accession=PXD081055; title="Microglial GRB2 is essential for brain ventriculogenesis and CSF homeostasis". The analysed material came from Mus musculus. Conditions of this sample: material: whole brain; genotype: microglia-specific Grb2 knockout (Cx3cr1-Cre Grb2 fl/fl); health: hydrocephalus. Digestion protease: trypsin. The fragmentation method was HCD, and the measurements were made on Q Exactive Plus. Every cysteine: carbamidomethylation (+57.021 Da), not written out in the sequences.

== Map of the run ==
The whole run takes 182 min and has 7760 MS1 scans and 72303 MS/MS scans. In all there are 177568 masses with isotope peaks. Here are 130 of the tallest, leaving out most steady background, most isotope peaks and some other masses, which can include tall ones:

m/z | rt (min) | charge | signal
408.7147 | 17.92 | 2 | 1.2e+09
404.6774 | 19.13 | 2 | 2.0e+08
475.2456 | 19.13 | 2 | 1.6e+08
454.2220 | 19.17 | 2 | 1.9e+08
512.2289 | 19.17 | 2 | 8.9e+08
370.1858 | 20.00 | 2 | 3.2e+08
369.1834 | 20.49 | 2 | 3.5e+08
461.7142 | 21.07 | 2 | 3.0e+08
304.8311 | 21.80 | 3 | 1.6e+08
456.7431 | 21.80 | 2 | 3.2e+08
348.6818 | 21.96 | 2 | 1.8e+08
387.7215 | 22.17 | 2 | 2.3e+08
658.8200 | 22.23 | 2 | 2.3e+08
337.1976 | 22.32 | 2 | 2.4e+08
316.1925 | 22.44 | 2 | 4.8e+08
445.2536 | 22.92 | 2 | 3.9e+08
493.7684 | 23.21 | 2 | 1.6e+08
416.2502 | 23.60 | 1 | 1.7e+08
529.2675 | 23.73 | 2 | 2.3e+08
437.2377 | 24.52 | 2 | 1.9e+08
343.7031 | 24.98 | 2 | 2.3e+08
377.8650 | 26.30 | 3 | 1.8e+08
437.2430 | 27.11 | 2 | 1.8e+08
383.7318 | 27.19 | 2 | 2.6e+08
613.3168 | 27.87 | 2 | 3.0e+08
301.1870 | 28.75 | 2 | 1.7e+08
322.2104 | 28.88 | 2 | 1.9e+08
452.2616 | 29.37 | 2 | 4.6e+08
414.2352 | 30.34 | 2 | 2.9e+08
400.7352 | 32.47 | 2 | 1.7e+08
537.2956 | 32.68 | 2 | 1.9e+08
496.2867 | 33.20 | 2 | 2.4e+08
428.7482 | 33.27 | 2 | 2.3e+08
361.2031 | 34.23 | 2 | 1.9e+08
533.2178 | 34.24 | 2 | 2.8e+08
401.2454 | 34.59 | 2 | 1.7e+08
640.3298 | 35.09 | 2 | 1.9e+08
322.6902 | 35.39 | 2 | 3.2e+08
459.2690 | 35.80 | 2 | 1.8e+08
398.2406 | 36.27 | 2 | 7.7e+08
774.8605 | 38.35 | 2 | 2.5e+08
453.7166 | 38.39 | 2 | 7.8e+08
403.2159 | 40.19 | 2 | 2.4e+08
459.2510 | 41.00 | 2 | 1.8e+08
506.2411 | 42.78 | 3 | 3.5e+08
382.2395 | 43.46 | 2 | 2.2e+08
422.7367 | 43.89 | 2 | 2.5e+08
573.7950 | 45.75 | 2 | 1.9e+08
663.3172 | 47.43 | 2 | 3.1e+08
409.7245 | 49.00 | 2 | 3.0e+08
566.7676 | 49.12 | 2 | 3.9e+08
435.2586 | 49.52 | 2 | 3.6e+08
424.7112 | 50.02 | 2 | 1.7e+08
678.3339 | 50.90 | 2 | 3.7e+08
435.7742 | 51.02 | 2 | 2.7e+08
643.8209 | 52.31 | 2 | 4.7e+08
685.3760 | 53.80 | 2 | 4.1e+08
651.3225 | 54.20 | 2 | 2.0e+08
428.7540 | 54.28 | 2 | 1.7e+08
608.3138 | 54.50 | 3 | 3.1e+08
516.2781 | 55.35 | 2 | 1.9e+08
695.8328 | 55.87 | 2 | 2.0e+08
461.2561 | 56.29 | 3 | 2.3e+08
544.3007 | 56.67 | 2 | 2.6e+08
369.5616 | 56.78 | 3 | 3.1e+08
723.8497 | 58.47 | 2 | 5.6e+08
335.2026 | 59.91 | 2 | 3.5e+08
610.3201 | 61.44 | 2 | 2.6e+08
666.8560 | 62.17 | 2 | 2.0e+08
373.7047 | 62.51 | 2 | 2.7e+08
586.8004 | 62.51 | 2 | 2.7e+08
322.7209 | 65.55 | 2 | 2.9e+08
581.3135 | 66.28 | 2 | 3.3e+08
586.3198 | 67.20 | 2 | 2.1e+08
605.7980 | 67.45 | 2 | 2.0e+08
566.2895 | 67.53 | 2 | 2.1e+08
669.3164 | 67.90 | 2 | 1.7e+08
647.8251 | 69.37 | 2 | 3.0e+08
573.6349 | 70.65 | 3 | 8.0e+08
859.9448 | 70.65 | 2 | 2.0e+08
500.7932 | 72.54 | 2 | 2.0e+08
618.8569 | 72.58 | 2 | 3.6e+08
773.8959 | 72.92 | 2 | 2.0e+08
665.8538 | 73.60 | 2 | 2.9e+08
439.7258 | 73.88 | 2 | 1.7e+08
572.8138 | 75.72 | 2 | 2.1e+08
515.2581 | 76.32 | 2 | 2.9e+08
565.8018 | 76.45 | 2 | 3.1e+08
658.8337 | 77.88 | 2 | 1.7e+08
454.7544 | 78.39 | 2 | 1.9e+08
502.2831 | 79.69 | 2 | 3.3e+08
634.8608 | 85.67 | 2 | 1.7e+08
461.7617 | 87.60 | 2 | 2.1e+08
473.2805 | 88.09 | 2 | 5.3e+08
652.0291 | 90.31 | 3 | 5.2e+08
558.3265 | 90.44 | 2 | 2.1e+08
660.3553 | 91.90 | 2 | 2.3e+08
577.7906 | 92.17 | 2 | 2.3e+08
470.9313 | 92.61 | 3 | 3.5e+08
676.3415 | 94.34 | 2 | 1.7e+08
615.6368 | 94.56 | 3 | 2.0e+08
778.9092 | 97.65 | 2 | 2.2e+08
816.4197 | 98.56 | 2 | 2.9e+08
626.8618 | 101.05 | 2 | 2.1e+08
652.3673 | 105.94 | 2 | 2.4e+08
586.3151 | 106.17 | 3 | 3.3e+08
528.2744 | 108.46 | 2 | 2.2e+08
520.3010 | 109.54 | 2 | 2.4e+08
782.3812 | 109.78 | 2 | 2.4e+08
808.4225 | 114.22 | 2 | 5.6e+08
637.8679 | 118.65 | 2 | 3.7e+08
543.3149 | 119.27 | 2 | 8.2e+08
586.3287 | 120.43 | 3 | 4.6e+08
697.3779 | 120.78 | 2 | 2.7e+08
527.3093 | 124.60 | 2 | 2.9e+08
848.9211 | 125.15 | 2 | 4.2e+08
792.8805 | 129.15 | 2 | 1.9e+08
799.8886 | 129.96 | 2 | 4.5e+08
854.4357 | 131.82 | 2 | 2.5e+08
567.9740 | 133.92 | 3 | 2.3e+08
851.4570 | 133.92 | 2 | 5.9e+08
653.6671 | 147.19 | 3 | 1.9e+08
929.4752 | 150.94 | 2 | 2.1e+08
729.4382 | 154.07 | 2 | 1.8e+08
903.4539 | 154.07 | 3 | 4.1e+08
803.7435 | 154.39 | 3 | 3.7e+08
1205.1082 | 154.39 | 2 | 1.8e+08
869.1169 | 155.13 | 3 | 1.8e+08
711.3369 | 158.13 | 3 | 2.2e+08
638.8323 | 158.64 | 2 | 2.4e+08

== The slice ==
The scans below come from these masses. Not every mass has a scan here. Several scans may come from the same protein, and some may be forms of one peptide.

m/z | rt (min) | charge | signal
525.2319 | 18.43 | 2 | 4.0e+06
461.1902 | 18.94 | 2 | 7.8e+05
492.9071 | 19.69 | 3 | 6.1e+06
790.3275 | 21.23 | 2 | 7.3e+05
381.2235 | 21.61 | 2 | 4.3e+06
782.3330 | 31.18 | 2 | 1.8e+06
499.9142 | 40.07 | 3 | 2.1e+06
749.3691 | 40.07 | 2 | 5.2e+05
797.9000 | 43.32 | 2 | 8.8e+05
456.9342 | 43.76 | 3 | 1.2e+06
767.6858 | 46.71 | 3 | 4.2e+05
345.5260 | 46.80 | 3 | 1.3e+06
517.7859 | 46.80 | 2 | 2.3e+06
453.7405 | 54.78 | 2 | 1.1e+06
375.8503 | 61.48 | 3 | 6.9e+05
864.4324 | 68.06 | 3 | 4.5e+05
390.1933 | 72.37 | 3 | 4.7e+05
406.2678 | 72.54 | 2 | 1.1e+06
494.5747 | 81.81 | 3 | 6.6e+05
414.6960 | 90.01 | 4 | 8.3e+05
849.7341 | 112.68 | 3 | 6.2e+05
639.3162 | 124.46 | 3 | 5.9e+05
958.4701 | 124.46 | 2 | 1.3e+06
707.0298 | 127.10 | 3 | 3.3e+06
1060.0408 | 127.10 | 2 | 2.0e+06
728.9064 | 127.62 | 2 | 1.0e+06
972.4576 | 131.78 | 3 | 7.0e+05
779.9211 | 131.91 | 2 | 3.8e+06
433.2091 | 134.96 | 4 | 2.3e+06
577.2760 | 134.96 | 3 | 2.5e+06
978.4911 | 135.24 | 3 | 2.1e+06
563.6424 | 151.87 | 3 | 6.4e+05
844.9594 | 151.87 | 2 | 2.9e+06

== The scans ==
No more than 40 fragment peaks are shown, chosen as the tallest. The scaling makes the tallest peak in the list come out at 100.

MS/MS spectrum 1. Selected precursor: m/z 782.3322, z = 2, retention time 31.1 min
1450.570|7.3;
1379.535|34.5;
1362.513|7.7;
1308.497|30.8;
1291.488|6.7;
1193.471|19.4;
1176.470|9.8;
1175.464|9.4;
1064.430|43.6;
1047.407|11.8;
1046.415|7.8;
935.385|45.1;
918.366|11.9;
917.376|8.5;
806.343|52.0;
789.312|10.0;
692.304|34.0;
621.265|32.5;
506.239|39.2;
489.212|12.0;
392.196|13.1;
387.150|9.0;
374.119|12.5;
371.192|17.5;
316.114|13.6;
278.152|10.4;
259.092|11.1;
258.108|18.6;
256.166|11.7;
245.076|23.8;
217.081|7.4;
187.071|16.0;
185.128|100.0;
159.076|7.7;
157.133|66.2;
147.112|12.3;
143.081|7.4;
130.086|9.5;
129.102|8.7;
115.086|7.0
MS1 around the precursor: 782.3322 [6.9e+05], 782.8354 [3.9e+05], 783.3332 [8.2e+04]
Candidates, best first:
* LAADEEENADNNMK (99%)
Protein: Transferrin receptor protein 1 (Tfrc, Q62351)
Fragment matches: 115.086 internal-AA-CO | 129.102 y1-H2O | 130.086 y1-NH3 | 143.081 internal-AA | 147.112 y1 | 157.133 a2 | 159.076 internal-AD-CO | 185.128 b2 | 187.071 internal-AD | 217.081 internal-DE-CO | 245.076 internal-DE | 256.166 b3 | 258.108 internal-AAD | 259.092 internal-EE | 278.152 y2 | 316.114 internal-ADE | 371.192 b4 | 374.119 internal-DEE | 387.150 internal-AADE | 392.196 y3 | 489.212 y4-NH3 | 506.239 y4 | 621.265 y5 | 692.304 y6 | 789.312 y7-NH3 | 806.343 y7 | 917.376 y8-H2O | 918.366 y8-NH3 | 935.385 y8 | 1046.415 y9-H2O | 1047.407 y9-NH3 | 1064.430 y9 | 1175.464 y10-H2O | 1176.470 y10-H2O 13C | 1193.471 y10 | 1308.497 y11 | 1362.513 y12-NH3 | 1379.535 y12 | 1450.570 y13

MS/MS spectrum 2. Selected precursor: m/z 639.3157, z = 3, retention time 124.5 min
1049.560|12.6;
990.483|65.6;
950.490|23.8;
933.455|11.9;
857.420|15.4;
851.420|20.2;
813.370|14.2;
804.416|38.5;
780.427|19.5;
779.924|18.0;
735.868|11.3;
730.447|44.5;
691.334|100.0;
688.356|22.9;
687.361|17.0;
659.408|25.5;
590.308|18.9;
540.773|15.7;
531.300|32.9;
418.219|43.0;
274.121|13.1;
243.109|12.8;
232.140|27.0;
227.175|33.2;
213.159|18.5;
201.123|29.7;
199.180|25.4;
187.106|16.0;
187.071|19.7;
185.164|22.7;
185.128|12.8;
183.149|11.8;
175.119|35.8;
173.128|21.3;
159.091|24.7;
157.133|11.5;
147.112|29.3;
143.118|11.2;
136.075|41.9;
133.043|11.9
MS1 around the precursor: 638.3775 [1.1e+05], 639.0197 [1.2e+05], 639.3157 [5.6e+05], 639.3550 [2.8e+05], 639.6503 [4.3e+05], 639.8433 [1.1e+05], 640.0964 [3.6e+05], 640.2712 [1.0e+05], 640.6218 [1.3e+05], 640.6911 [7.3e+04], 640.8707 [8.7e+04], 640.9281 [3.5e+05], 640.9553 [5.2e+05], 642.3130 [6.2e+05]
Candidates, best first:
* LVNQDADGIGEICLWGR (99%)
Protein: Long-chain-fatty-acid--CoA ligase ACSBG1 (Acsbg1, Q99PU5)
Fragment matches: 133.043 imm(C(cam)) | 159.091 imm(W) | 175.119 y1 | 185.164 a2 | 187.071 internal-DA | 213.159 b2 | 232.140 y2 | 243.109 internal-NQ | 274.121 internal-IC | 418.219 y3 | 531.300 y4 | 691.334 y5 | 804.416 y6 | 813.370 b8 | 933.455 y7 | 990.483 y8

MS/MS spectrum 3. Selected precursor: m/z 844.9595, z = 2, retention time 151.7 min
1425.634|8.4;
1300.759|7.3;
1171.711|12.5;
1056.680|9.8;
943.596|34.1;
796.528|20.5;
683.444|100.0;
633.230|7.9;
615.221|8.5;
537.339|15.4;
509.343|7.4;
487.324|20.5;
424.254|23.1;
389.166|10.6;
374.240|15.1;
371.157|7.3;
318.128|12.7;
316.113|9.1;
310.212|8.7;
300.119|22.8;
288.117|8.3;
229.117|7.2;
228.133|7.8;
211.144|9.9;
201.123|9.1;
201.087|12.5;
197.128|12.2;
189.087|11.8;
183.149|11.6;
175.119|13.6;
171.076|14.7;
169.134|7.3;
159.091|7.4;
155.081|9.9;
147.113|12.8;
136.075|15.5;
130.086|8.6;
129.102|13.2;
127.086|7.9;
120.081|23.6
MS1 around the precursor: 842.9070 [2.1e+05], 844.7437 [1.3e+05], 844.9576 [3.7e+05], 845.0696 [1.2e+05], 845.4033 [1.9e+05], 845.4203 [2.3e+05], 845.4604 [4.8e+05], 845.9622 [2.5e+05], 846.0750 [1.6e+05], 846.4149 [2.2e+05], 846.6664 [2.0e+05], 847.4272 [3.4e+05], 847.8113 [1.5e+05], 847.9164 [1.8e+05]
Candidates, best first:
* TSEAEDIFIPVLNIK (99%)
Protein: Exopolyphosphatase PRUNE1 (Prune1, Q8BIW1)
Fragment matches: 120.081 imm(F) | 129.102 y1-H2O | 130.086 y1-NH3 | 147.113 y1 | 169.134 internal-PV-CO | 171.076 b2-H2O | 183.149 internal-IP-CO | 189.087 b2 | 197.128 internal-PV | 201.087 internal-EA | 201.123 internal-DI-CO | 211.144 internal-IP | 228.133 internal-LN | 229.117 internal-DI | 288.117 internal-SEA | 300.119 b3-H2O | 310.212 internal-IPV | 316.113 internal-AED | 318.128 b3 | 371.157 b4-H2O | 374.240 y3 | 389.166 b4 | 424.254 internal-PVLN | 487.324 y4 | 537.339 internal-PVLNI | 615.221 b6-H2O | 633.230 b6 | 683.444 y6 | 796.528 y7 | 943.596 y8 | 1056.680 y9 | 1171.711 y10 | 1300.759 y11

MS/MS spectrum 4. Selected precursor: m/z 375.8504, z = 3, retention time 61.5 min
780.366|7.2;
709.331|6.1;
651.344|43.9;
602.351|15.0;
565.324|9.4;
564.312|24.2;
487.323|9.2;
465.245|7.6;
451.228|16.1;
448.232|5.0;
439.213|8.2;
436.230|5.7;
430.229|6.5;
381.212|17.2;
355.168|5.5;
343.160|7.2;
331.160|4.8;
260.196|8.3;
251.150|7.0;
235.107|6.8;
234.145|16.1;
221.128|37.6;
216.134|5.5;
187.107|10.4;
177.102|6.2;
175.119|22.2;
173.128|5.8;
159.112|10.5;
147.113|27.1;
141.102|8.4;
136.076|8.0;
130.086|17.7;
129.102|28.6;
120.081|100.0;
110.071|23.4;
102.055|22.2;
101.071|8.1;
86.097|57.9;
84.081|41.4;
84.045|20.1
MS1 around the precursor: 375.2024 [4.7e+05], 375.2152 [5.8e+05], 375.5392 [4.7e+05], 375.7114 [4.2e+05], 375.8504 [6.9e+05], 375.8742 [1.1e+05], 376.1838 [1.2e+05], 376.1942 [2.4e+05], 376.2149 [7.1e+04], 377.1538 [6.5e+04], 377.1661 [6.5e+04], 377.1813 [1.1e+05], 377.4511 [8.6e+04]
Candidates, best first:
* TFPAHDYFK (99%)
Protein: Rab GTPase-activating protein 1 (Rabgap1, A2AWA9) (or a close relative)
Fragment matches: 84.081 imm(K-NH3) | 110.071 imm(H) | 120.081 imm(F) | 129.102 y1-H2O | 130.086 y1-NH3 | 136.076 imm(Y) | 147.113 y1 | 221.128 a2 | 355.168 y5(2+) | 439.213 y7(2+) | 709.331 y5 | 780.366 y6

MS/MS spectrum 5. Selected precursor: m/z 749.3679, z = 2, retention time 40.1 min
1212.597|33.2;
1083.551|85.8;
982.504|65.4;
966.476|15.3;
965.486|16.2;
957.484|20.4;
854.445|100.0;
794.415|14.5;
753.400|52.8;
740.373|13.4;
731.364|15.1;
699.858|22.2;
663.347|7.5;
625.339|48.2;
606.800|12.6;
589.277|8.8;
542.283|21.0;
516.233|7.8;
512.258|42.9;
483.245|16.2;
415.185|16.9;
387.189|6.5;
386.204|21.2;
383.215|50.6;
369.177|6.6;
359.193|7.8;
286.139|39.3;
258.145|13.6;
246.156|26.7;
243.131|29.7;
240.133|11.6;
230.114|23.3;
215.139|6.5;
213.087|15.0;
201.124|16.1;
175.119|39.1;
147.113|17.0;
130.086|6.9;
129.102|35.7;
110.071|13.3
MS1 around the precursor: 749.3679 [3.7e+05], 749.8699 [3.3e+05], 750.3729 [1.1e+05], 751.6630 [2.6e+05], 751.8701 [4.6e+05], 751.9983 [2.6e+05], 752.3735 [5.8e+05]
Candidates, best first:
* GDLETQTQLEHAR (99%)
Protein: CAP-Gly domain-containing linker protein 2 (Clip2, Q9Z0H8)
Fragment matches: 110.071 imm(H) | 175.119 y1 | 215.139 internal-LE-CO | 230.114 internal-TQ | 243.131 internal-LE | 246.156 y2 | 258.145 a3 | 286.139 b3 | 383.215 y3 | 387.189 a4 | 415.185 b4 | 483.245 y8-NH3(2+) | 512.258 y4 | 516.233 b5 | 542.283 y9(2+) | 606.800 y10(2+) | 625.339 y5 | 663.347 y11(2+) | 740.373 parent-H2O(2+) | 753.400 y6 | 854.445 y7 | 965.486 y8-NH3 | 982.504 y8 | 1083.551 y9 | 1212.597 y10

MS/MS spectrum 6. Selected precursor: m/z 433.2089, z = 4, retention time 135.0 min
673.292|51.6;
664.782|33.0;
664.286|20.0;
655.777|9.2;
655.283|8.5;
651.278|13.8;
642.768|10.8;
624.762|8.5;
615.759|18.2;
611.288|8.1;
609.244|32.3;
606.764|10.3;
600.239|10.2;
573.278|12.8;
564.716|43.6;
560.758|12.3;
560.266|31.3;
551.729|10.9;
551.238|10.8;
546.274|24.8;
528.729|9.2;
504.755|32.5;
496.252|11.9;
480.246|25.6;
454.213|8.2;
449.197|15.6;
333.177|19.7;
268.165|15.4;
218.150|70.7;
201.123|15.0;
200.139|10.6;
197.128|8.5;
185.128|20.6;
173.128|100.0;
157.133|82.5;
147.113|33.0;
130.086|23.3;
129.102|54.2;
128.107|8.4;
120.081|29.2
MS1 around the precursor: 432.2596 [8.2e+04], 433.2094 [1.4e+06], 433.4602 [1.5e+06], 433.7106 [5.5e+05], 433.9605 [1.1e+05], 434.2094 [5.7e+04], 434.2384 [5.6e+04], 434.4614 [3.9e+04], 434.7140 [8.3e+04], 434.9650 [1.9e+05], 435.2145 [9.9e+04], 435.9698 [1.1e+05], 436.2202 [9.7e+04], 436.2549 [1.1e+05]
Candidates, best first:
* ALTVPELTQQMFDAK plus a calcium ion in place of two protons (+37.947 Da), site not determined (90%)
Protein: Tubulin beta-4B chain (Tubb4b, P68372) (or a close relative)
Fragment matches: 120.081 imm(F) | 129.102 y1-H2O | 130.086 y1-NH3 | 147.113 y1 | 157.133 a2 | 185.128 b2 | 197.128 internal-VP | 200.139 y2-H2O | 201.123 y2-NH3 | 218.150 y2 | 268.165 b3-H2O | 333.177 y3 | 480.246 y4 | 611.288 y5 | 615.759 y10-H2O(2+) | 624.762 y10(2+) | 664.286 y11-H2O(2+) | 664.782 y11-NH3(2+) | 673.292 y11(2+)

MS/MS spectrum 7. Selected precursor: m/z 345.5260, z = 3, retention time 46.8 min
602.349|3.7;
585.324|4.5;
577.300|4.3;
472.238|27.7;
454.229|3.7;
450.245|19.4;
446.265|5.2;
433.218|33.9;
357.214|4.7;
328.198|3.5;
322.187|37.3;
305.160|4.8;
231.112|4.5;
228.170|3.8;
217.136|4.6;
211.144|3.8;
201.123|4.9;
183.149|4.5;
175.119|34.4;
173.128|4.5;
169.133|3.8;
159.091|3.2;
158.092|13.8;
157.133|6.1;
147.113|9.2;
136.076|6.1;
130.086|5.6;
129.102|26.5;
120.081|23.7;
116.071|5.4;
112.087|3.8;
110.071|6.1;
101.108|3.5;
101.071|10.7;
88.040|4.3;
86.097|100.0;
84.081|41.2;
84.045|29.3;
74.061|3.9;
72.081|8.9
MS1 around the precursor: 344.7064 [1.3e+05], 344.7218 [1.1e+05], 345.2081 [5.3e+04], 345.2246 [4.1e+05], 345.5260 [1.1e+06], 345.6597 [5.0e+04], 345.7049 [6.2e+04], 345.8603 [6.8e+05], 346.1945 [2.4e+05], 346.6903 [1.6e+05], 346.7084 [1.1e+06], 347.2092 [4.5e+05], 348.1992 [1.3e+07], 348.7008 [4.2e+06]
Candidates, best first:
* KVEDLQFR (99%)
Protein: CAP-Gly domain-containing linker protein 2 (Clip2, Q9Z0H8) (or a close relative)
Fragment matches: 72.081 imm(V) | 84.045 imm(E-H2O) | 84.081 imm(K-NH3) | 86.097 imm(L/I) | 88.040 imm(D) | 101.071 imm(Q) | 101.108 a1 | 112.087 imm(R-NH3) | 120.081 imm(F) | 158.092 y1-NH3 | 175.119 y1 | 211.144 b2-NH3 | 228.170 b2 | 305.160 y2-NH3 | 322.187 y2 | 357.214 b3 | 433.218 y3-NH3 | 450.245 y3 | 454.229 b4-H2O | 472.238 b4 | 585.324 b5

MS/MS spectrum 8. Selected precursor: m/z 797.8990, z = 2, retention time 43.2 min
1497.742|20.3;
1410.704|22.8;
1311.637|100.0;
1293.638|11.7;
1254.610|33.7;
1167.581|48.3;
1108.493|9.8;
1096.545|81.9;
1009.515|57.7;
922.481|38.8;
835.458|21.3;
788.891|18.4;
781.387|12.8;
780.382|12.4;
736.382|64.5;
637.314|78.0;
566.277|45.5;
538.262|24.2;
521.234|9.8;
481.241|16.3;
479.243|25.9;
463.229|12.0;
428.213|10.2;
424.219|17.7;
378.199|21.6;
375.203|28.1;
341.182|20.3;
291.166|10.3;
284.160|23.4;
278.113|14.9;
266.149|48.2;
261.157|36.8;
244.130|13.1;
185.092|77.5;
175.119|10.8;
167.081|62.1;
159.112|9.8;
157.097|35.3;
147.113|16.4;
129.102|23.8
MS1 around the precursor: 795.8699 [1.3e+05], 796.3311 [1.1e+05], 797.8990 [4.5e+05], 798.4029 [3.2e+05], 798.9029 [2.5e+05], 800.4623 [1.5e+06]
Candidates, best first:
* PSVGSASSSVVASTSGSK (99%)
Protein: CAP-Gly domain-containing linker protein 2 (Clip2, Q9Z0H8)
Fragment matches: 129.102 y1-H2O | 147.113 y1 | 157.097 a2 | 167.081 b2-H2O | 185.092 b2 | 244.130 internal-SVG | 266.149 b3-H2O | 284.160 b3 | 291.166 y3 | 341.182 b4 | 378.199 y4 | 428.213 b5 | 479.243 y5 | 481.241 b6-H2O | 566.277 y6 | 637.314 y7 | 736.382 y8 | 788.891 parent-H2O(2+) | 835.458 y9 | 922.481 y10 | 1009.515 y11 | 1096.545 y12 | 1167.581 y13 | 1254.610 y14 | 1311.637 y15 | 1410.704 y16 | 1497.742 y17

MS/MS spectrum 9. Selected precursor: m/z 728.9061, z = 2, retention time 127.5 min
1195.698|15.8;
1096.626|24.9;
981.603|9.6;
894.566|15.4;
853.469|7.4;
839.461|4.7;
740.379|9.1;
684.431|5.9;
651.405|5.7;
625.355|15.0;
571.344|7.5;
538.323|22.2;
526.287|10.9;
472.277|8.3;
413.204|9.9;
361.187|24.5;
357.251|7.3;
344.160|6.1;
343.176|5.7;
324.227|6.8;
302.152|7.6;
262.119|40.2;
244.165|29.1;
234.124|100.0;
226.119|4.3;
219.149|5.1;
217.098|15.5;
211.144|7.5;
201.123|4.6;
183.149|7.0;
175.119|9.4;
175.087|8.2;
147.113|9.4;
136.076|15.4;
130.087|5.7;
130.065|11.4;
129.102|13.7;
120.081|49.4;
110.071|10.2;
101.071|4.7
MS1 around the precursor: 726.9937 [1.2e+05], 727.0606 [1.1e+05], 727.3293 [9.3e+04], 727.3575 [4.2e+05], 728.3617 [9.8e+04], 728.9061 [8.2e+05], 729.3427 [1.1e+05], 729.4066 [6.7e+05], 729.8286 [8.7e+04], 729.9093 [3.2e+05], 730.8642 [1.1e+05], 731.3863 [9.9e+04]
Candidates, best first:
* NFVDSPIIVDIPK (99%)
Protein: Lysosomal acid glucosylceramidase (Gba1, P17439)
Fragment matches: 120.081 imm(F) | 129.102 y1-H2O | 130.087 y1-NH3 | 147.113 y1 | 183.149 internal-PI-CO | 211.144 internal-PI | 234.124 a2 | 244.165 y2 | 262.119 b2 | 324.227 internal-PII | 343.176 b3-H2O | 344.160 b3-NH3 | 357.251 y3 | 361.187 b3 | 413.204 internal-DSPI | 472.277 y4 | 538.323 internal-PIIVD | 571.344 y5 | 651.405 internal-PIIVDI | 684.431 y6 | 894.566 y8 | 981.603 y9 | 1096.626 y10 | 1195.698 y11

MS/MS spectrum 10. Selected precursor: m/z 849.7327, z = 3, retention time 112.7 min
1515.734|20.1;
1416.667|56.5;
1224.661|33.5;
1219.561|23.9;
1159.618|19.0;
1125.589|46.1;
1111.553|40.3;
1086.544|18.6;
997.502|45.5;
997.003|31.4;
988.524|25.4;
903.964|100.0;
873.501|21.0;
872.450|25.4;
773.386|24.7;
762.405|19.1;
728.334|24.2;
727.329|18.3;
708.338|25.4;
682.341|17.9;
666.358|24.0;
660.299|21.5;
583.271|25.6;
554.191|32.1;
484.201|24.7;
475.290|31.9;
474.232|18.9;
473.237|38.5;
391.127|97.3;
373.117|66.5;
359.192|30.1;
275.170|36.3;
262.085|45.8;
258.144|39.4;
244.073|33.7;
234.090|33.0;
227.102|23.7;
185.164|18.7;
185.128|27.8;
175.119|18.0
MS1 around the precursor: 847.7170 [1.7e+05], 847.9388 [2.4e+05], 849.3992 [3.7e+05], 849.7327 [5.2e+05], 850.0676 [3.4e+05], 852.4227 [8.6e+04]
Candidates, best first:
* CTEYWPEEQVVHDGVEITVQK selected as M+1 (99%)
Protein: Tyrosine-protein phosphatase non-receptor type 5 (Ptpn5, P54830)
Fragment matches: 227.102 internal-PE | 234.090 a2 | 244.073 b2-H2O | 258.144 y2-NH3 | 262.085 b2 | 275.170 y2 | 373.117 b3-H2O | 391.127 b3 | 475.290 y4 | 484.201 internal-PEEQ | 554.191 b4 | 583.271 internal-PEEQV | 682.341 internal-PEEQVV | 873.501 y8 | 903.964 y16(2+) | 988.524 y9 | 997.003 y17(2+) | 997.502 y17(2+) 13C | 1125.589 y10 | 1224.661 y11

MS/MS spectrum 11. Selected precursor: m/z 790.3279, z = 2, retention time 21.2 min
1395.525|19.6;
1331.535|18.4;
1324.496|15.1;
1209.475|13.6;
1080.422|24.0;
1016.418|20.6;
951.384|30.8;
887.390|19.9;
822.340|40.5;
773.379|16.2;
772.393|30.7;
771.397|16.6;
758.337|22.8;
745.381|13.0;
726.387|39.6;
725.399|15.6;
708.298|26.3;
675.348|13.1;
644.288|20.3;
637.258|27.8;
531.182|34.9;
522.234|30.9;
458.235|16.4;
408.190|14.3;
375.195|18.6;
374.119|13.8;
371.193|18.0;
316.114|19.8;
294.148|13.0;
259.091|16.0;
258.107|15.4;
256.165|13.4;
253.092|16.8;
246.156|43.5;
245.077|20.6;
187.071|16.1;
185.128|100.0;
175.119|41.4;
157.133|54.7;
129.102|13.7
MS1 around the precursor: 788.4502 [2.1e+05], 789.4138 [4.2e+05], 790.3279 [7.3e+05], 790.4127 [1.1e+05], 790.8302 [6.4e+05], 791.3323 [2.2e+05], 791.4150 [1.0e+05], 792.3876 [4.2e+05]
Against scan 1, the neutral mass is about 15.99 Da heavier. Recurring here: scan 1's b2, b3 and b4. Moved by the same mass: scan 1's y2 to 294.148, y3 to 408.190, y4 to 522.234, y5 to 637.258, y6 to 708.298.
Candidates, best first:
* LAADEEENADNNM[Oxidation]K (99%)
Protein: Transferrin receptor protein 1 (Tfrc, Q62351)
Fragment matches: 129.102 y1-H2O | 157.133 a2 | 185.128 b2 | 187.071 internal-AD | 245.077 internal-DE | 256.165 b3 | 258.107 internal-AAD | 259.091 internal-EE | 294.148 y2 | 316.114 internal-ADE | 371.193 b4 | 374.119 internal-DEE | 408.190 y3 | 458.235 y4-CH4SO | 522.234 y4 | 637.258 y5 | 708.298 y6 | 758.337 y7-CH4SO | 822.340 y7 | 887.390 y8-CH4SO | 951.384 y8 | 1080.422 y9 | 1209.475 y10 | 1324.496 y11 | 1331.535 y12-CH4SO | 1395.525 y12

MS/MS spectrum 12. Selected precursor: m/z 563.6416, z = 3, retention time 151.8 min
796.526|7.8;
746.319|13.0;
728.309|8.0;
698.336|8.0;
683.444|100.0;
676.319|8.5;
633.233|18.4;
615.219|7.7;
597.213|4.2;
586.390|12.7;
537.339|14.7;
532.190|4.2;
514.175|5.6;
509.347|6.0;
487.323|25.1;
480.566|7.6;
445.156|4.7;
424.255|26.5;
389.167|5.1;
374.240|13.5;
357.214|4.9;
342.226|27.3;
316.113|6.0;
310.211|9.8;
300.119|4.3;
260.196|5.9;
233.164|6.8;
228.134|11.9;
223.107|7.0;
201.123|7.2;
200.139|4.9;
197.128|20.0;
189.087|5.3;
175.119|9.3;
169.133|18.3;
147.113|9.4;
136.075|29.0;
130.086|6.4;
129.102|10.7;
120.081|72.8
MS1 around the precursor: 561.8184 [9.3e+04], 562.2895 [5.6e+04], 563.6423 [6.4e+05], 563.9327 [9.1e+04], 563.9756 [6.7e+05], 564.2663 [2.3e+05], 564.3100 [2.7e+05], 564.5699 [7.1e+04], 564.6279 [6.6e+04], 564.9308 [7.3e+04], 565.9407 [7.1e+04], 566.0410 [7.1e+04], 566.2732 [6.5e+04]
Same neutral mass as scan 3, at another charge and at about the same time. Shared peaks include scan 3's b2, b4, b6, y1, y3, y4, y6 and y7.
Candidates, best first:
* TSEAEDIFIPVLNIK (99%)
Protein: Exopolyphosphatase PRUNE1 (Prune1, Q8BIW1)
Fragment matches: 120.081 imm(F) | 129.102 y1-H2O | 130.086 y1-NH3 | 147.113 y1 | 169.133 internal-PV-CO | 189.087 b2 | 197.128 internal-PV | 200.139 internal-LN-CO | 228.134 internal-LN | 260.196 y2 | 300.119 b3-H2O | 310.211 internal-IPV | 316.113 internal-AED | 342.226 y6(2+) | 357.214 y3-NH3 | 374.240 y3 | 389.167 b4 | 424.255 internal-PVLN | 445.156 internal-EAED | 487.323 y4 | 537.339 internal-PVLNI | 586.390 y5 | 615.219 b6-H2O | 633.233 b6 | 683.444 y6 | 728.309 b7-H2O | 746.319 b7 | 796.526 y7

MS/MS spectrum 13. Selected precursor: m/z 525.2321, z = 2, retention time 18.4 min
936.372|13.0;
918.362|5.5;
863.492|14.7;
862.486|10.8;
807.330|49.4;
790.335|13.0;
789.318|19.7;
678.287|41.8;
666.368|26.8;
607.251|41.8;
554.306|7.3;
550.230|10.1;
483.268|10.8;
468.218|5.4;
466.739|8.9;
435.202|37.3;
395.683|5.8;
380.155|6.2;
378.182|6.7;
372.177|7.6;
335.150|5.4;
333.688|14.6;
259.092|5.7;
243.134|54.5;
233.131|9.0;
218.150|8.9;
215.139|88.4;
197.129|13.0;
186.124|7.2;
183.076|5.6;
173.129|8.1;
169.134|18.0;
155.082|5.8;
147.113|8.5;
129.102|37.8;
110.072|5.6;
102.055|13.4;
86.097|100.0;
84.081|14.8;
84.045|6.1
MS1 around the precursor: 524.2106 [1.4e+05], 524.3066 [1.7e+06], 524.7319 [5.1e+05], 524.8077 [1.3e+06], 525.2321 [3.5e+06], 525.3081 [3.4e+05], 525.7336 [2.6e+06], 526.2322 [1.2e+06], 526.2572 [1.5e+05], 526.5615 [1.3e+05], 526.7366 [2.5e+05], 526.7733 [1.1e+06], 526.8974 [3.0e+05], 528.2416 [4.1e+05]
Candidates, best first:
* LEEAGDGCAK (99%)
Protein: Isoform 2 of Alpha-adducin (Add1, Q9QYC0-2) (or a close relative)
Fragment matches: 84.045 imm(E-H2O) | 84.081 imm(K-NH3) | 86.097 imm(L/I) | 102.055 imm(E) | 129.102 y1-H2O | 147.113 y1 | 215.139 a2 | 218.150 y2 | 243.134 b2 | 259.092 internal-EE | 372.177 b3 | 378.182 y3 | 435.202 y4 | 550.230 y5 | 607.251 y6 | 678.287 y7 | 789.318 y8-H2O | 807.330 y8 | 918.362 y9-H2O | 936.372 y9

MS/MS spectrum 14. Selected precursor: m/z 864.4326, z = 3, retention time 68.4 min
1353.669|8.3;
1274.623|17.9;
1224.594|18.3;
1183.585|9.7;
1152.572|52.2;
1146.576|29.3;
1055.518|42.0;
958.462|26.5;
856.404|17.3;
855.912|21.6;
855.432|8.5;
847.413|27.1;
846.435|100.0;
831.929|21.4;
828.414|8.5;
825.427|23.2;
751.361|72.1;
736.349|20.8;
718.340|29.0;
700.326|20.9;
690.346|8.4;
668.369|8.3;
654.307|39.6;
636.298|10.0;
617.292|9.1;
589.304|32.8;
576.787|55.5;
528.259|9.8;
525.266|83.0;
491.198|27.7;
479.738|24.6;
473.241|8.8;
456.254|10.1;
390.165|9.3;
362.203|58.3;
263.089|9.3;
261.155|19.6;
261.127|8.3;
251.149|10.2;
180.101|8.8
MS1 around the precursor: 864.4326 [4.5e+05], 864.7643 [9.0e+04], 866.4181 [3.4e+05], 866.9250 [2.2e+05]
Candidates, best first:
* M[Oxidation]PPAPSHPVGPVPSAPPPPEQMQTK selected as M+1 (60%)
* none of these (40%)
Protein: SEC24 homolog B, COPII coat complex component (Sec24b, Q80ZX0), if the peptide is right
Fragment matches: 180.101 y3-NH3(2+) | 479.738 y8(2+) | 528.259 y9(2+) | 576.787 y10(2+) | 958.462 y8 | 1055.518 y9 | 1152.572 y10 | 1183.585 b12

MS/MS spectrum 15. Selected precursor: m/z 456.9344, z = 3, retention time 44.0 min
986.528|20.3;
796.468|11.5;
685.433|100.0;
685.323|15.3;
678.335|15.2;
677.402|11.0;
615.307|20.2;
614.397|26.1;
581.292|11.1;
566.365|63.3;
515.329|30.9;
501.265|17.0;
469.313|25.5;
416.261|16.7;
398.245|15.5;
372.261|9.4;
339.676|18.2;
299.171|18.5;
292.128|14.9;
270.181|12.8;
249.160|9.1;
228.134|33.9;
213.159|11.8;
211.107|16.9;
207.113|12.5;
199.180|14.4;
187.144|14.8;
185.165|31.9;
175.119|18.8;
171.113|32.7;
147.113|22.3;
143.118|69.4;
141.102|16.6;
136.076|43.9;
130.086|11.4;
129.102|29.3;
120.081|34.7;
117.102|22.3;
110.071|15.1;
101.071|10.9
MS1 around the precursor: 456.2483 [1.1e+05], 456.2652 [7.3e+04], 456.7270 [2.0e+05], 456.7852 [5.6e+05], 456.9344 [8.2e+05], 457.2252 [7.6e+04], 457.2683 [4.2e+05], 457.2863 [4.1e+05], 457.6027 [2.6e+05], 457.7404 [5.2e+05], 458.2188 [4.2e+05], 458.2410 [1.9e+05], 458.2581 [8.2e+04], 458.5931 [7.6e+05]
Candidates, best first:
* AVVIYQEPPPKK (99%)
Protein: Long-chain-fatty-acid--CoA ligase ACSBG1 (Acsbg1, Q99PU5)
Fragment matches: 101.071 imm(Q) | 129.102 y1-H2O | 130.086 y1-NH3 | 136.076 imm(Y) | 143.118 a2 | 147.113 y1 | 171.113 b2 | 270.181 b3 | 372.261 y3 | 469.313 y4 | 566.365 y5 | 677.402 y6-H2O | 986.528 y8
Probably mixed in: VQAVVAVAR, charge 2, m/z 456.78; its peaks: 175.119 y1 | 228.134 b2 | 299.171 b3 | 416.261 y4 | 515.329 y5 | 614.397 y6 | 685.433 y7

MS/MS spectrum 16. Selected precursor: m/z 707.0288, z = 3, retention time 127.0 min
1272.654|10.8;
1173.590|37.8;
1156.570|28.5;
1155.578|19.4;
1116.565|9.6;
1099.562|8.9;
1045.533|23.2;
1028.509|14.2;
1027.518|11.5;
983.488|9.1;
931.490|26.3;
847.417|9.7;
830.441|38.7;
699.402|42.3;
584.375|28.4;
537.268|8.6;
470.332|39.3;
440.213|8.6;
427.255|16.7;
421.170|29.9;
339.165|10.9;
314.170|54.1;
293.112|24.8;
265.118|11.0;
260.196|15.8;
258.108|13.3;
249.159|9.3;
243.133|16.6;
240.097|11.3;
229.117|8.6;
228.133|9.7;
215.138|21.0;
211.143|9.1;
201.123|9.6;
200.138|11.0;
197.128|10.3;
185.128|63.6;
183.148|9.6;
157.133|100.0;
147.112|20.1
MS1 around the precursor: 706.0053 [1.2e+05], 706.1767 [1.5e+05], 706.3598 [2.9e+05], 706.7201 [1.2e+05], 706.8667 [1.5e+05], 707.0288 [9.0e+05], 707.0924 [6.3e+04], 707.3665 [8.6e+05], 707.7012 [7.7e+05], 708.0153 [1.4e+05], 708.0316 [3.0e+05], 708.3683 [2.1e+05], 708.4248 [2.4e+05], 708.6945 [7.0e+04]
Candidates, best first:
* AIEIYEQVGANTMDNPLLK (99%)
Protein: Beta-soluble NSF attachment protein (Napb, P28663)
Fragment matches: 147.112 y1 | 157.133 a2 | 183.148 internal-PL-CO | 185.128 b2 | 200.138 internal-QV-CO | 211.143 internal-PL | 215.138 internal-IE-CO | 228.133 internal-QV | 240.097 internal-EQ-H2O | 243.133 internal-IE | 258.108 internal-EQ | 260.196 y2 | 265.118 internal-YE-CO | 293.112 internal-YE | 314.170 b3 | 421.170 internal-YEQ | 427.255 b4 | 440.213 internal-DNPL | 470.332 y4 | 584.375 y5 | 699.402 y6 | 830.441 y7 | 847.417 b7 | 931.490 y8 | 1027.518 y9-H2O | 1028.509 y9-NH3 | 1045.533 y9 | 1116.565 y10 | 1155.578 y11-H2O | 1156.570 y11-NH3 | 1173.590 y11 | 1272.654 y12

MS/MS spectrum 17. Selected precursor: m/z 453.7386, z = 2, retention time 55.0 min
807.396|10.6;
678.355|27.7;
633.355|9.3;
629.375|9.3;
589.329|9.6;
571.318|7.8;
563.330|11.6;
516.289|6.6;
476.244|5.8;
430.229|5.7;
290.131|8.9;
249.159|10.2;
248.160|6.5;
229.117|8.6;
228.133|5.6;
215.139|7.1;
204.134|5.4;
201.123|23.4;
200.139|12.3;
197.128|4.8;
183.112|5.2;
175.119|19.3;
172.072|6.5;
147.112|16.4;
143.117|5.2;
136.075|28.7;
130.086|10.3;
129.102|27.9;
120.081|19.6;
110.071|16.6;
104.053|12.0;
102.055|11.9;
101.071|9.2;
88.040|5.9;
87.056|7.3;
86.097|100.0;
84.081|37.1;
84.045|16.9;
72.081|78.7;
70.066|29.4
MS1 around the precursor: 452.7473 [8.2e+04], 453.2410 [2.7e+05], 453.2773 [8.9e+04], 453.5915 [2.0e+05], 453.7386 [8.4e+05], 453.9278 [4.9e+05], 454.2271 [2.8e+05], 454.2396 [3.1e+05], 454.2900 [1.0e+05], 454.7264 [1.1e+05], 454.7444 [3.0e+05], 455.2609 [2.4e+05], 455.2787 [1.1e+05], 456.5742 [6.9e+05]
Candidates, best first:
* VEDLQFR (99%)
Protein: CAP-Gly domain-containing linker protein 2 (Clip2, Q9Z0H8) (or a close relative)
Fragment matches: 72.081 imm(V) | 84.045 imm(E-H2O) | 86.097 imm(L/I) | 88.040 imm(D) | 101.071 imm(Q) | 102.055 imm(E) | 120.081 imm(F) | 175.119 y1 | 201.123 a2 | 229.117 b2 | 563.330 y4 | 678.355 y5 | 807.396 y6

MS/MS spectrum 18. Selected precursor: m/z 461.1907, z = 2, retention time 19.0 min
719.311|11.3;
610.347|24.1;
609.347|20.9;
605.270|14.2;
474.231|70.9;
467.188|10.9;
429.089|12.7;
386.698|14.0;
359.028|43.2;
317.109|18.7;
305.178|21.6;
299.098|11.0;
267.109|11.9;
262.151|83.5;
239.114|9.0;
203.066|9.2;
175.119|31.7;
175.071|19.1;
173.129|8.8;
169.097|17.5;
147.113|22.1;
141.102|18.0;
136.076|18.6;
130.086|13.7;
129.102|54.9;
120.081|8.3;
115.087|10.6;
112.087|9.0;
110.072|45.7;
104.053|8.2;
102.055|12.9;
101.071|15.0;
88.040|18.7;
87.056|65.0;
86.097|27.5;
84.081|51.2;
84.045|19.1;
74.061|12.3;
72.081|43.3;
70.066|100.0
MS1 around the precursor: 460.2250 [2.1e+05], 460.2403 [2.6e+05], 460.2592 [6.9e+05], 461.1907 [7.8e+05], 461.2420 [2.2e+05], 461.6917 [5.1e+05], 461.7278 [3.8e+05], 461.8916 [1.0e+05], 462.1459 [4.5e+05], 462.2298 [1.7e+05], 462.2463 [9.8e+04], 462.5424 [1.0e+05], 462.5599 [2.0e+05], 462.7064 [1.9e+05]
Candidates, best first:
* DSNMPDSR (99%)
Protein: Long-chain-fatty-acid--CoA ligase ACSBG1 (Acsbg1, Q99PU5)
Fragment matches: 70.066 imm(P) | 87.056 imm(N) | 88.040 a1 | 104.053 imm(M) | 112.087 imm(R-NH3) | 175.071 a2 | 175.119 y1 | 203.066 b2 | 262.151 y2 | 299.098 b3-H2O | 317.109 b3 | 474.231 y4 | 605.270 y5 | 719.311 y6

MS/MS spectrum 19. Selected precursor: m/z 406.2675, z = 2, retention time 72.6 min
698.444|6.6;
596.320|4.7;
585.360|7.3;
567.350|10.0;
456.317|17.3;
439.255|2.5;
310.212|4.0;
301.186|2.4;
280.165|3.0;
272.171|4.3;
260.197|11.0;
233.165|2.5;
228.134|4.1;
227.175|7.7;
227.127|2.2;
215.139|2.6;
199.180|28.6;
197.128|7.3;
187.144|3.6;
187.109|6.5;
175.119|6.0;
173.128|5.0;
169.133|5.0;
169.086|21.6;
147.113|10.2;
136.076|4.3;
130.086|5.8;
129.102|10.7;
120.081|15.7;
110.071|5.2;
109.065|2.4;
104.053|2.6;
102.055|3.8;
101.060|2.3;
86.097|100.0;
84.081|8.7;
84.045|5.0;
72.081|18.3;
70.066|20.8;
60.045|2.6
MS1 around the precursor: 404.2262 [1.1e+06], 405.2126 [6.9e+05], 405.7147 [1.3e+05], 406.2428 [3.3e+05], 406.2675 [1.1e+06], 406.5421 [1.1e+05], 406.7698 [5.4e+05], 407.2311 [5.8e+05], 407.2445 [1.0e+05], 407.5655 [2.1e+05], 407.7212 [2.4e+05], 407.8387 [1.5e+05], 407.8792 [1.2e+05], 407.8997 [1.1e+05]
Candidates, best first:
* LLEPVLK (90%)
Protein: Proenkephalin-B (Pdyn, O35852) (or a close relative)
Fragment matches: 70.066 imm(P) | 72.081 imm(V) | 84.045 imm(E-H2O) | 84.081 imm(K-NH3) | 86.097 imm(L/I) | 102.055 imm(E) | 129.102 y1-H2O | 130.086 y1-NH3 | 147.113 y1 | 169.133 internal-PV-CO | 197.128 internal-PV | 199.180 a2 | 227.175 b2 | 260.197 y2 | 310.212 internal-PVL | 439.255 internal-LEPV | 456.317 y4 | 567.350 y5-H2O | 585.360 y5 | 698.444 y6

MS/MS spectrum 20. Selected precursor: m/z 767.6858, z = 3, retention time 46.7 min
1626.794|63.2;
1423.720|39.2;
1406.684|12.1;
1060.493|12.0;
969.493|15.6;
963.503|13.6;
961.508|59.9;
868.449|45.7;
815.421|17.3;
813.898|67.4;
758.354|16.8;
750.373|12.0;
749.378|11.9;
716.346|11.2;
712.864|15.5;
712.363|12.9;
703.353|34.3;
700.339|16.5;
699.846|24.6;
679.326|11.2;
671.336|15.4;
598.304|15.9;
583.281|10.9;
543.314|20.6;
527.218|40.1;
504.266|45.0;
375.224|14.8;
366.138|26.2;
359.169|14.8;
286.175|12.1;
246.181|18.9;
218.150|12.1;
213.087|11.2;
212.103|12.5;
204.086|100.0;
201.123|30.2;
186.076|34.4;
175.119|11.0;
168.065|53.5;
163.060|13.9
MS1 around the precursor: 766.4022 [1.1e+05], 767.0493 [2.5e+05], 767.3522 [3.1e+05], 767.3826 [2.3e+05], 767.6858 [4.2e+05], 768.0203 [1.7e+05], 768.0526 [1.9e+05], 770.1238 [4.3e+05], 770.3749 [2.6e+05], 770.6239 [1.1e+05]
Candidates, best first: no confident match

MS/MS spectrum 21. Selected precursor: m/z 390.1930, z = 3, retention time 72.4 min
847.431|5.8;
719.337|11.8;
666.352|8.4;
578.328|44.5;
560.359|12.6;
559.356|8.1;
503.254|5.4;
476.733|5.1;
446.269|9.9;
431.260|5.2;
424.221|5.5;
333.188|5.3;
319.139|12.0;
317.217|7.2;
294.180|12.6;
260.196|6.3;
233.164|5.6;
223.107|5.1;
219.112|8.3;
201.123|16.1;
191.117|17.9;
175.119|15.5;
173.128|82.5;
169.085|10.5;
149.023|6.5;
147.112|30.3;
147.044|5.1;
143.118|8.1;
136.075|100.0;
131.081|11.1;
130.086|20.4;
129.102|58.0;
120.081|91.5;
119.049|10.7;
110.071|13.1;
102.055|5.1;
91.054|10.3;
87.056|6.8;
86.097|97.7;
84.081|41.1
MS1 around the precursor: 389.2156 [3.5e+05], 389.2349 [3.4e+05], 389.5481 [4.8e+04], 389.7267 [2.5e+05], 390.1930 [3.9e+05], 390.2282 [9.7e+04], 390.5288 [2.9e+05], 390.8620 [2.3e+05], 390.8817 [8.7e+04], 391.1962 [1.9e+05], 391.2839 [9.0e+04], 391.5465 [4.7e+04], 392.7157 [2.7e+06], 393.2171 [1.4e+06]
Candidates, best first:
* YSAKDYFFK (99%)
Protein: Beta-soluble NSF attachment protein (Napb, P28663) (or a close relative)
Fragment matches: 84.081 imm(K-NH3) | 120.081 imm(F) | 129.102 y1-H2O | 130.086 y1-NH3 | 136.075 imm(Y) | 147.112 y1 | 223.107 a2 | 294.180 y2 | 424.221 y6(2+) | 503.254 y8(2+) | 719.337 y5 | 847.431 y6

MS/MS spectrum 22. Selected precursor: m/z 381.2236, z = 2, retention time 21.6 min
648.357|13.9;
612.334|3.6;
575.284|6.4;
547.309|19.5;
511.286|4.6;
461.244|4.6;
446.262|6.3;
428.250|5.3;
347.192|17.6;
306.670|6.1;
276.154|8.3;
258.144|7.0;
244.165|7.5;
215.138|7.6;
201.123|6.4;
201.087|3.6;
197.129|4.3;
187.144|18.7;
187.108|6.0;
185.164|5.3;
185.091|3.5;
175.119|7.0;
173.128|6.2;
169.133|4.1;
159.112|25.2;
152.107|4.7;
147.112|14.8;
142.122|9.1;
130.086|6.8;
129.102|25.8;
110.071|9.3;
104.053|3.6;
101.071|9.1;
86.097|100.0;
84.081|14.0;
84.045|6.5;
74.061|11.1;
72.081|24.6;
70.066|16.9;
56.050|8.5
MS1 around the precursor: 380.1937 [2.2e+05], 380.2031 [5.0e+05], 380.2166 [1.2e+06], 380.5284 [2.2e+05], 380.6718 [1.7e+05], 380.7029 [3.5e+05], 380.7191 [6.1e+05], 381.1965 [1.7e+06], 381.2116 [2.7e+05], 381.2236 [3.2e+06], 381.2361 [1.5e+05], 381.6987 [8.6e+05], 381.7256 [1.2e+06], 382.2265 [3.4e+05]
Candidates, best first:
* LTTVAEK (99%)
Protein: CAP-Gly domain-containing linker protein 2 (Clip2, Q9Z0H8)
Fragment matches: 72.081 imm(V) | 74.061 imm(T) | 84.045 imm(E-H2O) | 84.081 imm(K-NH3) | 86.097 imm(L/I) | 129.102 y1-H2O | 130.086 y1-NH3 | 147.112 y1 | 173.128 internal-TV-CO | 187.144 a2 | 197.129 b2-H2O | 201.087 internal-AE | 201.123 internal-TV | 215.138 b2 | 258.144 y2-H2O | 276.154 y2 | 347.192 y3 | 428.250 y4-H2O | 446.262 y4 | 547.309 y5 | 648.357 y6

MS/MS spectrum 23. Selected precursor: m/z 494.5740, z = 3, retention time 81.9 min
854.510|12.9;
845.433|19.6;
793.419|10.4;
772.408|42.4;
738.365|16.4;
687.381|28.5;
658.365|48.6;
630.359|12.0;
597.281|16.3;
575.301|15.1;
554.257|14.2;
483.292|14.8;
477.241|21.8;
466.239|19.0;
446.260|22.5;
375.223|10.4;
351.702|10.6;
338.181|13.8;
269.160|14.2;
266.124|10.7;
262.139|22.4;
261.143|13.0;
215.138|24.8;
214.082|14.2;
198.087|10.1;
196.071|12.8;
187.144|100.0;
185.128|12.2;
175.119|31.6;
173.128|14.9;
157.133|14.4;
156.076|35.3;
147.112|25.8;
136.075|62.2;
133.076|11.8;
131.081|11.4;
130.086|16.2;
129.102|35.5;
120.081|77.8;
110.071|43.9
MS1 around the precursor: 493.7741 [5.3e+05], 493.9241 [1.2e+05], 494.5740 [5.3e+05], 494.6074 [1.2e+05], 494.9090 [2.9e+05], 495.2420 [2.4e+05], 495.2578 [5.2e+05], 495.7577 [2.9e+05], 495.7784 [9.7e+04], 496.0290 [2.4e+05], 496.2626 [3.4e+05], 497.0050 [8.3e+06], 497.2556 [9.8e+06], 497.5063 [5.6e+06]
Candidates, best first:
* TVHQMFYEALDK (99%)
Protein: Long-chain-fatty-acid--CoA ligase ACSBG1 (Acsbg1, Q99PU5)
Fragment matches: 110.071 imm(H) | 120.081 imm(F) | 129.102 y1-H2O | 130.086 y1-NH3 | 136.075 imm(Y) | 147.112 y1 | 157.133 internal-AL-CO | 173.128 a2 | 185.128 internal-AL | 262.139 y2 | 266.124 internal-HQ | 338.181 b3 | 375.223 y3 | 446.260 y4 | 466.239 b4 | 575.301 y5 | 597.281 b5 | 738.365 y6

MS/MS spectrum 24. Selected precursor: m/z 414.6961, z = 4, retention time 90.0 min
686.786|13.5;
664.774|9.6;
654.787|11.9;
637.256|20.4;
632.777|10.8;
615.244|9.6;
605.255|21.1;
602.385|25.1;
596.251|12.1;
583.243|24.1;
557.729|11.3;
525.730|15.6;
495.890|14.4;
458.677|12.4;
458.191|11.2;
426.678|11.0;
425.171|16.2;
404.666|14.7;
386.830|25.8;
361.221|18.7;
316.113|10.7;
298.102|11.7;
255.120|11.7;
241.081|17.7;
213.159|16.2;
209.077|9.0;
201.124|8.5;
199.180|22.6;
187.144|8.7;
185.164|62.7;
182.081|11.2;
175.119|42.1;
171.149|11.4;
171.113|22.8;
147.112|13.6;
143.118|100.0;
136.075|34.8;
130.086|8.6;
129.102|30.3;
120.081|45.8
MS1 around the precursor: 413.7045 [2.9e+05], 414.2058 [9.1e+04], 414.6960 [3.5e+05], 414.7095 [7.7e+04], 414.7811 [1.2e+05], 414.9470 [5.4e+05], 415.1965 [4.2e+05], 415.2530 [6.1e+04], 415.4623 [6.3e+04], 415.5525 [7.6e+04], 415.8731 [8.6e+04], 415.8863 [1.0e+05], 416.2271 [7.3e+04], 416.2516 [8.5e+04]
Candidates, best first:
* AVLVDLEPGTM[Oxidation]DSVR, carrying a calcium ion in place of two protons (+37.947 Da) at an undetermined site (40%)
* none of these (60%)
Protein: Tubulin beta-4B chain (Tubb4b, P68372) (or a close relative), if the peptide is right
Fragment matches: 143.118 a2 | 171.113 b2 | 175.119 y1 | 361.221 y3 | 426.678 y8-CH4SO(2+) | 458.677 y8(2+) | 605.255 y11-CH4SO(2+) | 637.256 y11(2+) | 654.787 y12-CH4SO(2+) | 686.786 y12(2+)

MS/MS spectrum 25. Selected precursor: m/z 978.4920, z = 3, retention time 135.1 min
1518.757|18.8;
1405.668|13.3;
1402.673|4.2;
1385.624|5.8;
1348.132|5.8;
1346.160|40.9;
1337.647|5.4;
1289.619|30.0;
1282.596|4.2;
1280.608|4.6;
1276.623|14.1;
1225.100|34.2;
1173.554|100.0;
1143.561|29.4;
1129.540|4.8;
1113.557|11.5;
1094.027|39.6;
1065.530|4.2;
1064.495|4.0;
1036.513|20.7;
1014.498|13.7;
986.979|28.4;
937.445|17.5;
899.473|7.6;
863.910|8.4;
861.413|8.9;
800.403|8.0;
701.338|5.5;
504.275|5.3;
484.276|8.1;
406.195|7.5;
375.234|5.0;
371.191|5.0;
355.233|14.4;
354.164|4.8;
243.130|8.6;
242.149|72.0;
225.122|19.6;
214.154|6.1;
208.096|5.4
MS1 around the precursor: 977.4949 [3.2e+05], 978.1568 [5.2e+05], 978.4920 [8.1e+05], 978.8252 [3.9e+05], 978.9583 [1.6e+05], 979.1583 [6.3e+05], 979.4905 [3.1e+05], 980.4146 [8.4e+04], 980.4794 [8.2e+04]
Candidates, best first: none found

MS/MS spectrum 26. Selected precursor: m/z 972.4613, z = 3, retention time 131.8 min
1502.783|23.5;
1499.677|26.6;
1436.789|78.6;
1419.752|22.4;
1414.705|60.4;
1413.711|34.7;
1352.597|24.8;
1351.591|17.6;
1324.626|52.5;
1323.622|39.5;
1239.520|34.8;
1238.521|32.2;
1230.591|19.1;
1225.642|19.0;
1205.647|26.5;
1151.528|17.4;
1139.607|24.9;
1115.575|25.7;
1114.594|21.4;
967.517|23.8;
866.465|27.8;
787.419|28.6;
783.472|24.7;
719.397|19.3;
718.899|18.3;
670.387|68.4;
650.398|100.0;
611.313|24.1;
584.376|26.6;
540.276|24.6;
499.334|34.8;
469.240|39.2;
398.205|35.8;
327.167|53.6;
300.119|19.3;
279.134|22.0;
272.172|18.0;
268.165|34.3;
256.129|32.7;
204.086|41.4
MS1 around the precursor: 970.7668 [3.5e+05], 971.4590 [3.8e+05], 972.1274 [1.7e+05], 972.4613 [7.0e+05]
Candidates, best first:
* CYDSPPSSPEMNIPSLNNQLPVDAIR selected as M+1 (55%)
* none of these (45%)
Protein: Protein PALS2 (Pals2, Q9JLB0), if the peptide is right
Fragment matches: 670.387 y6 | 718.899 y13(2+) | 719.397 y13(2+) 13C | 783.472 y7 | 1139.607 y10 | 1419.752 y13-NH3 | 1436.789 y13

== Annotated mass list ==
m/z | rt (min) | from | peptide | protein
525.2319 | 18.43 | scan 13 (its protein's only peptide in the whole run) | LEEAGDGCAK | Add1 (or a close relative) (rests on one peptide)
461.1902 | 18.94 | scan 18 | DSNMPDSR | Acsbg1
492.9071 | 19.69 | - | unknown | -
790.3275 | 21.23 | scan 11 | LAADEEENADNNM[Oxidation]K | Tfrc
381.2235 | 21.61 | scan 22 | LTTVAEK | Clip2
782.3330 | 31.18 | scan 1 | LAADEEENADNNMK | Tfrc
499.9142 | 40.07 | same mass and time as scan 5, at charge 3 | GDLETQTQLEHAR | Clip2
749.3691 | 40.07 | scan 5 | GDLETQTQLEHAR | Clip2
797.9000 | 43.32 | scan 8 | PSVGSASSSVVASTSGSK | Clip2
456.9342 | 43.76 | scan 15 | AVVIYQEPPPKK | Acsbg1
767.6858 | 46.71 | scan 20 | unknown | -
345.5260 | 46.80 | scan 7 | KVEDLQFR | Clip2 (or a close relative)
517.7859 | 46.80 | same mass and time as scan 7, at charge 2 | KVEDLQFR | Clip2 (or a close relative)
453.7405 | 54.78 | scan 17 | VEDLQFR | Clip2 (or a close relative)
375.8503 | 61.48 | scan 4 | TFPAHDYFK | Rabgap1 (or a close relative)
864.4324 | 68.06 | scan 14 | M[Oxidation]PPAPSHPVGPVPSAPPPPEQMQTK selected as M+1 (uncertain) | Sec24b, if the peptide is right
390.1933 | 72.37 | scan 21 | YSAKDYFFK | Napb (or a close relative)
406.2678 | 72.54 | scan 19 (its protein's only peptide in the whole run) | LLEPVLK | Pdyn (or a close relative) (rests on one peptide)
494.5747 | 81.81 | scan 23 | TVHQMFYEALDK | Acsbg1
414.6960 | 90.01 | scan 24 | AVLVDLEPGTM[Oxidation]DSVR with a calcium ion in place of two protons (+37.947 Da) (unlocalised) (only a guess) | Tubb4b (or a close relative), if the peptide is right
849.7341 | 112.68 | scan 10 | CTEYWPEEQVVHDGVEITVQK selected as M+1 | Ptpn5
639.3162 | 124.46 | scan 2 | LVNQDADGIGEICLWGR | Acsbg1
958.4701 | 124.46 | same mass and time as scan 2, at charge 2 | LVNQDADGIGEICLWGR | Acsbg1
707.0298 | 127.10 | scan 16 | AIEIYEQVGANTMDNPLLK | Napb
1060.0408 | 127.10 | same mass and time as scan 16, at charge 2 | AIEIYEQVGANTMDNPLLK | Napb
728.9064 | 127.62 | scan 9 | NFVDSPIIVDIPK | Gba1
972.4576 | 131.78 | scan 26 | CYDSPPSSPEMNIPSLNNQLPVDAIR selected as M+1 (uncertain) | Pals2, if the peptide is right
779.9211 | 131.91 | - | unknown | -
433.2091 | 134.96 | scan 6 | ALTVPELTQQMFDAK plus a calcium ion in place of two protons (+37.947 Da), site not determined | Tubb4b (or a close relative)
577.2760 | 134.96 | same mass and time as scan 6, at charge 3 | ALTVPELTQQMFDAK and a calcium ion in place of two protons (+37.947 Da), position not fixed by the fragments | Tubb4b (or a close relative)
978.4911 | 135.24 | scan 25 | unknown | -
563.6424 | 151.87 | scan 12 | TSEAEDIFIPVLNIK | Prune1
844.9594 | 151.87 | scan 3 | TSEAEDIFIPVLNIK | Prune1

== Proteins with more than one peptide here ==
- Scans 2, 15, 18 and 23: 4 peptides of Long-chain-fatty-acid--CoA ligase ACSBG1 (Acsbg1, Q99PU5). These scans cover residues 15-22, 101-112, 228-239 and 504-520 of its 721 residues.
- Scans 5, 7, 8, 17 and 22: 5 peptides of CAP-Gly domain-containing linker protein 2 (Clip2, Q9Z0H8). These scans cover residues 23-40, 442-449, 458-470 and 497-503 of its 1047 residues. 2 of the peptides could also come from a close relative.
- Scans 16 and 21: 2 peptides of Beta-soluble NSF attachment protein (Napb, P28663). These scans cover residues 181-208 of its 298 residues. 1 of the peptides could also come from a close relative.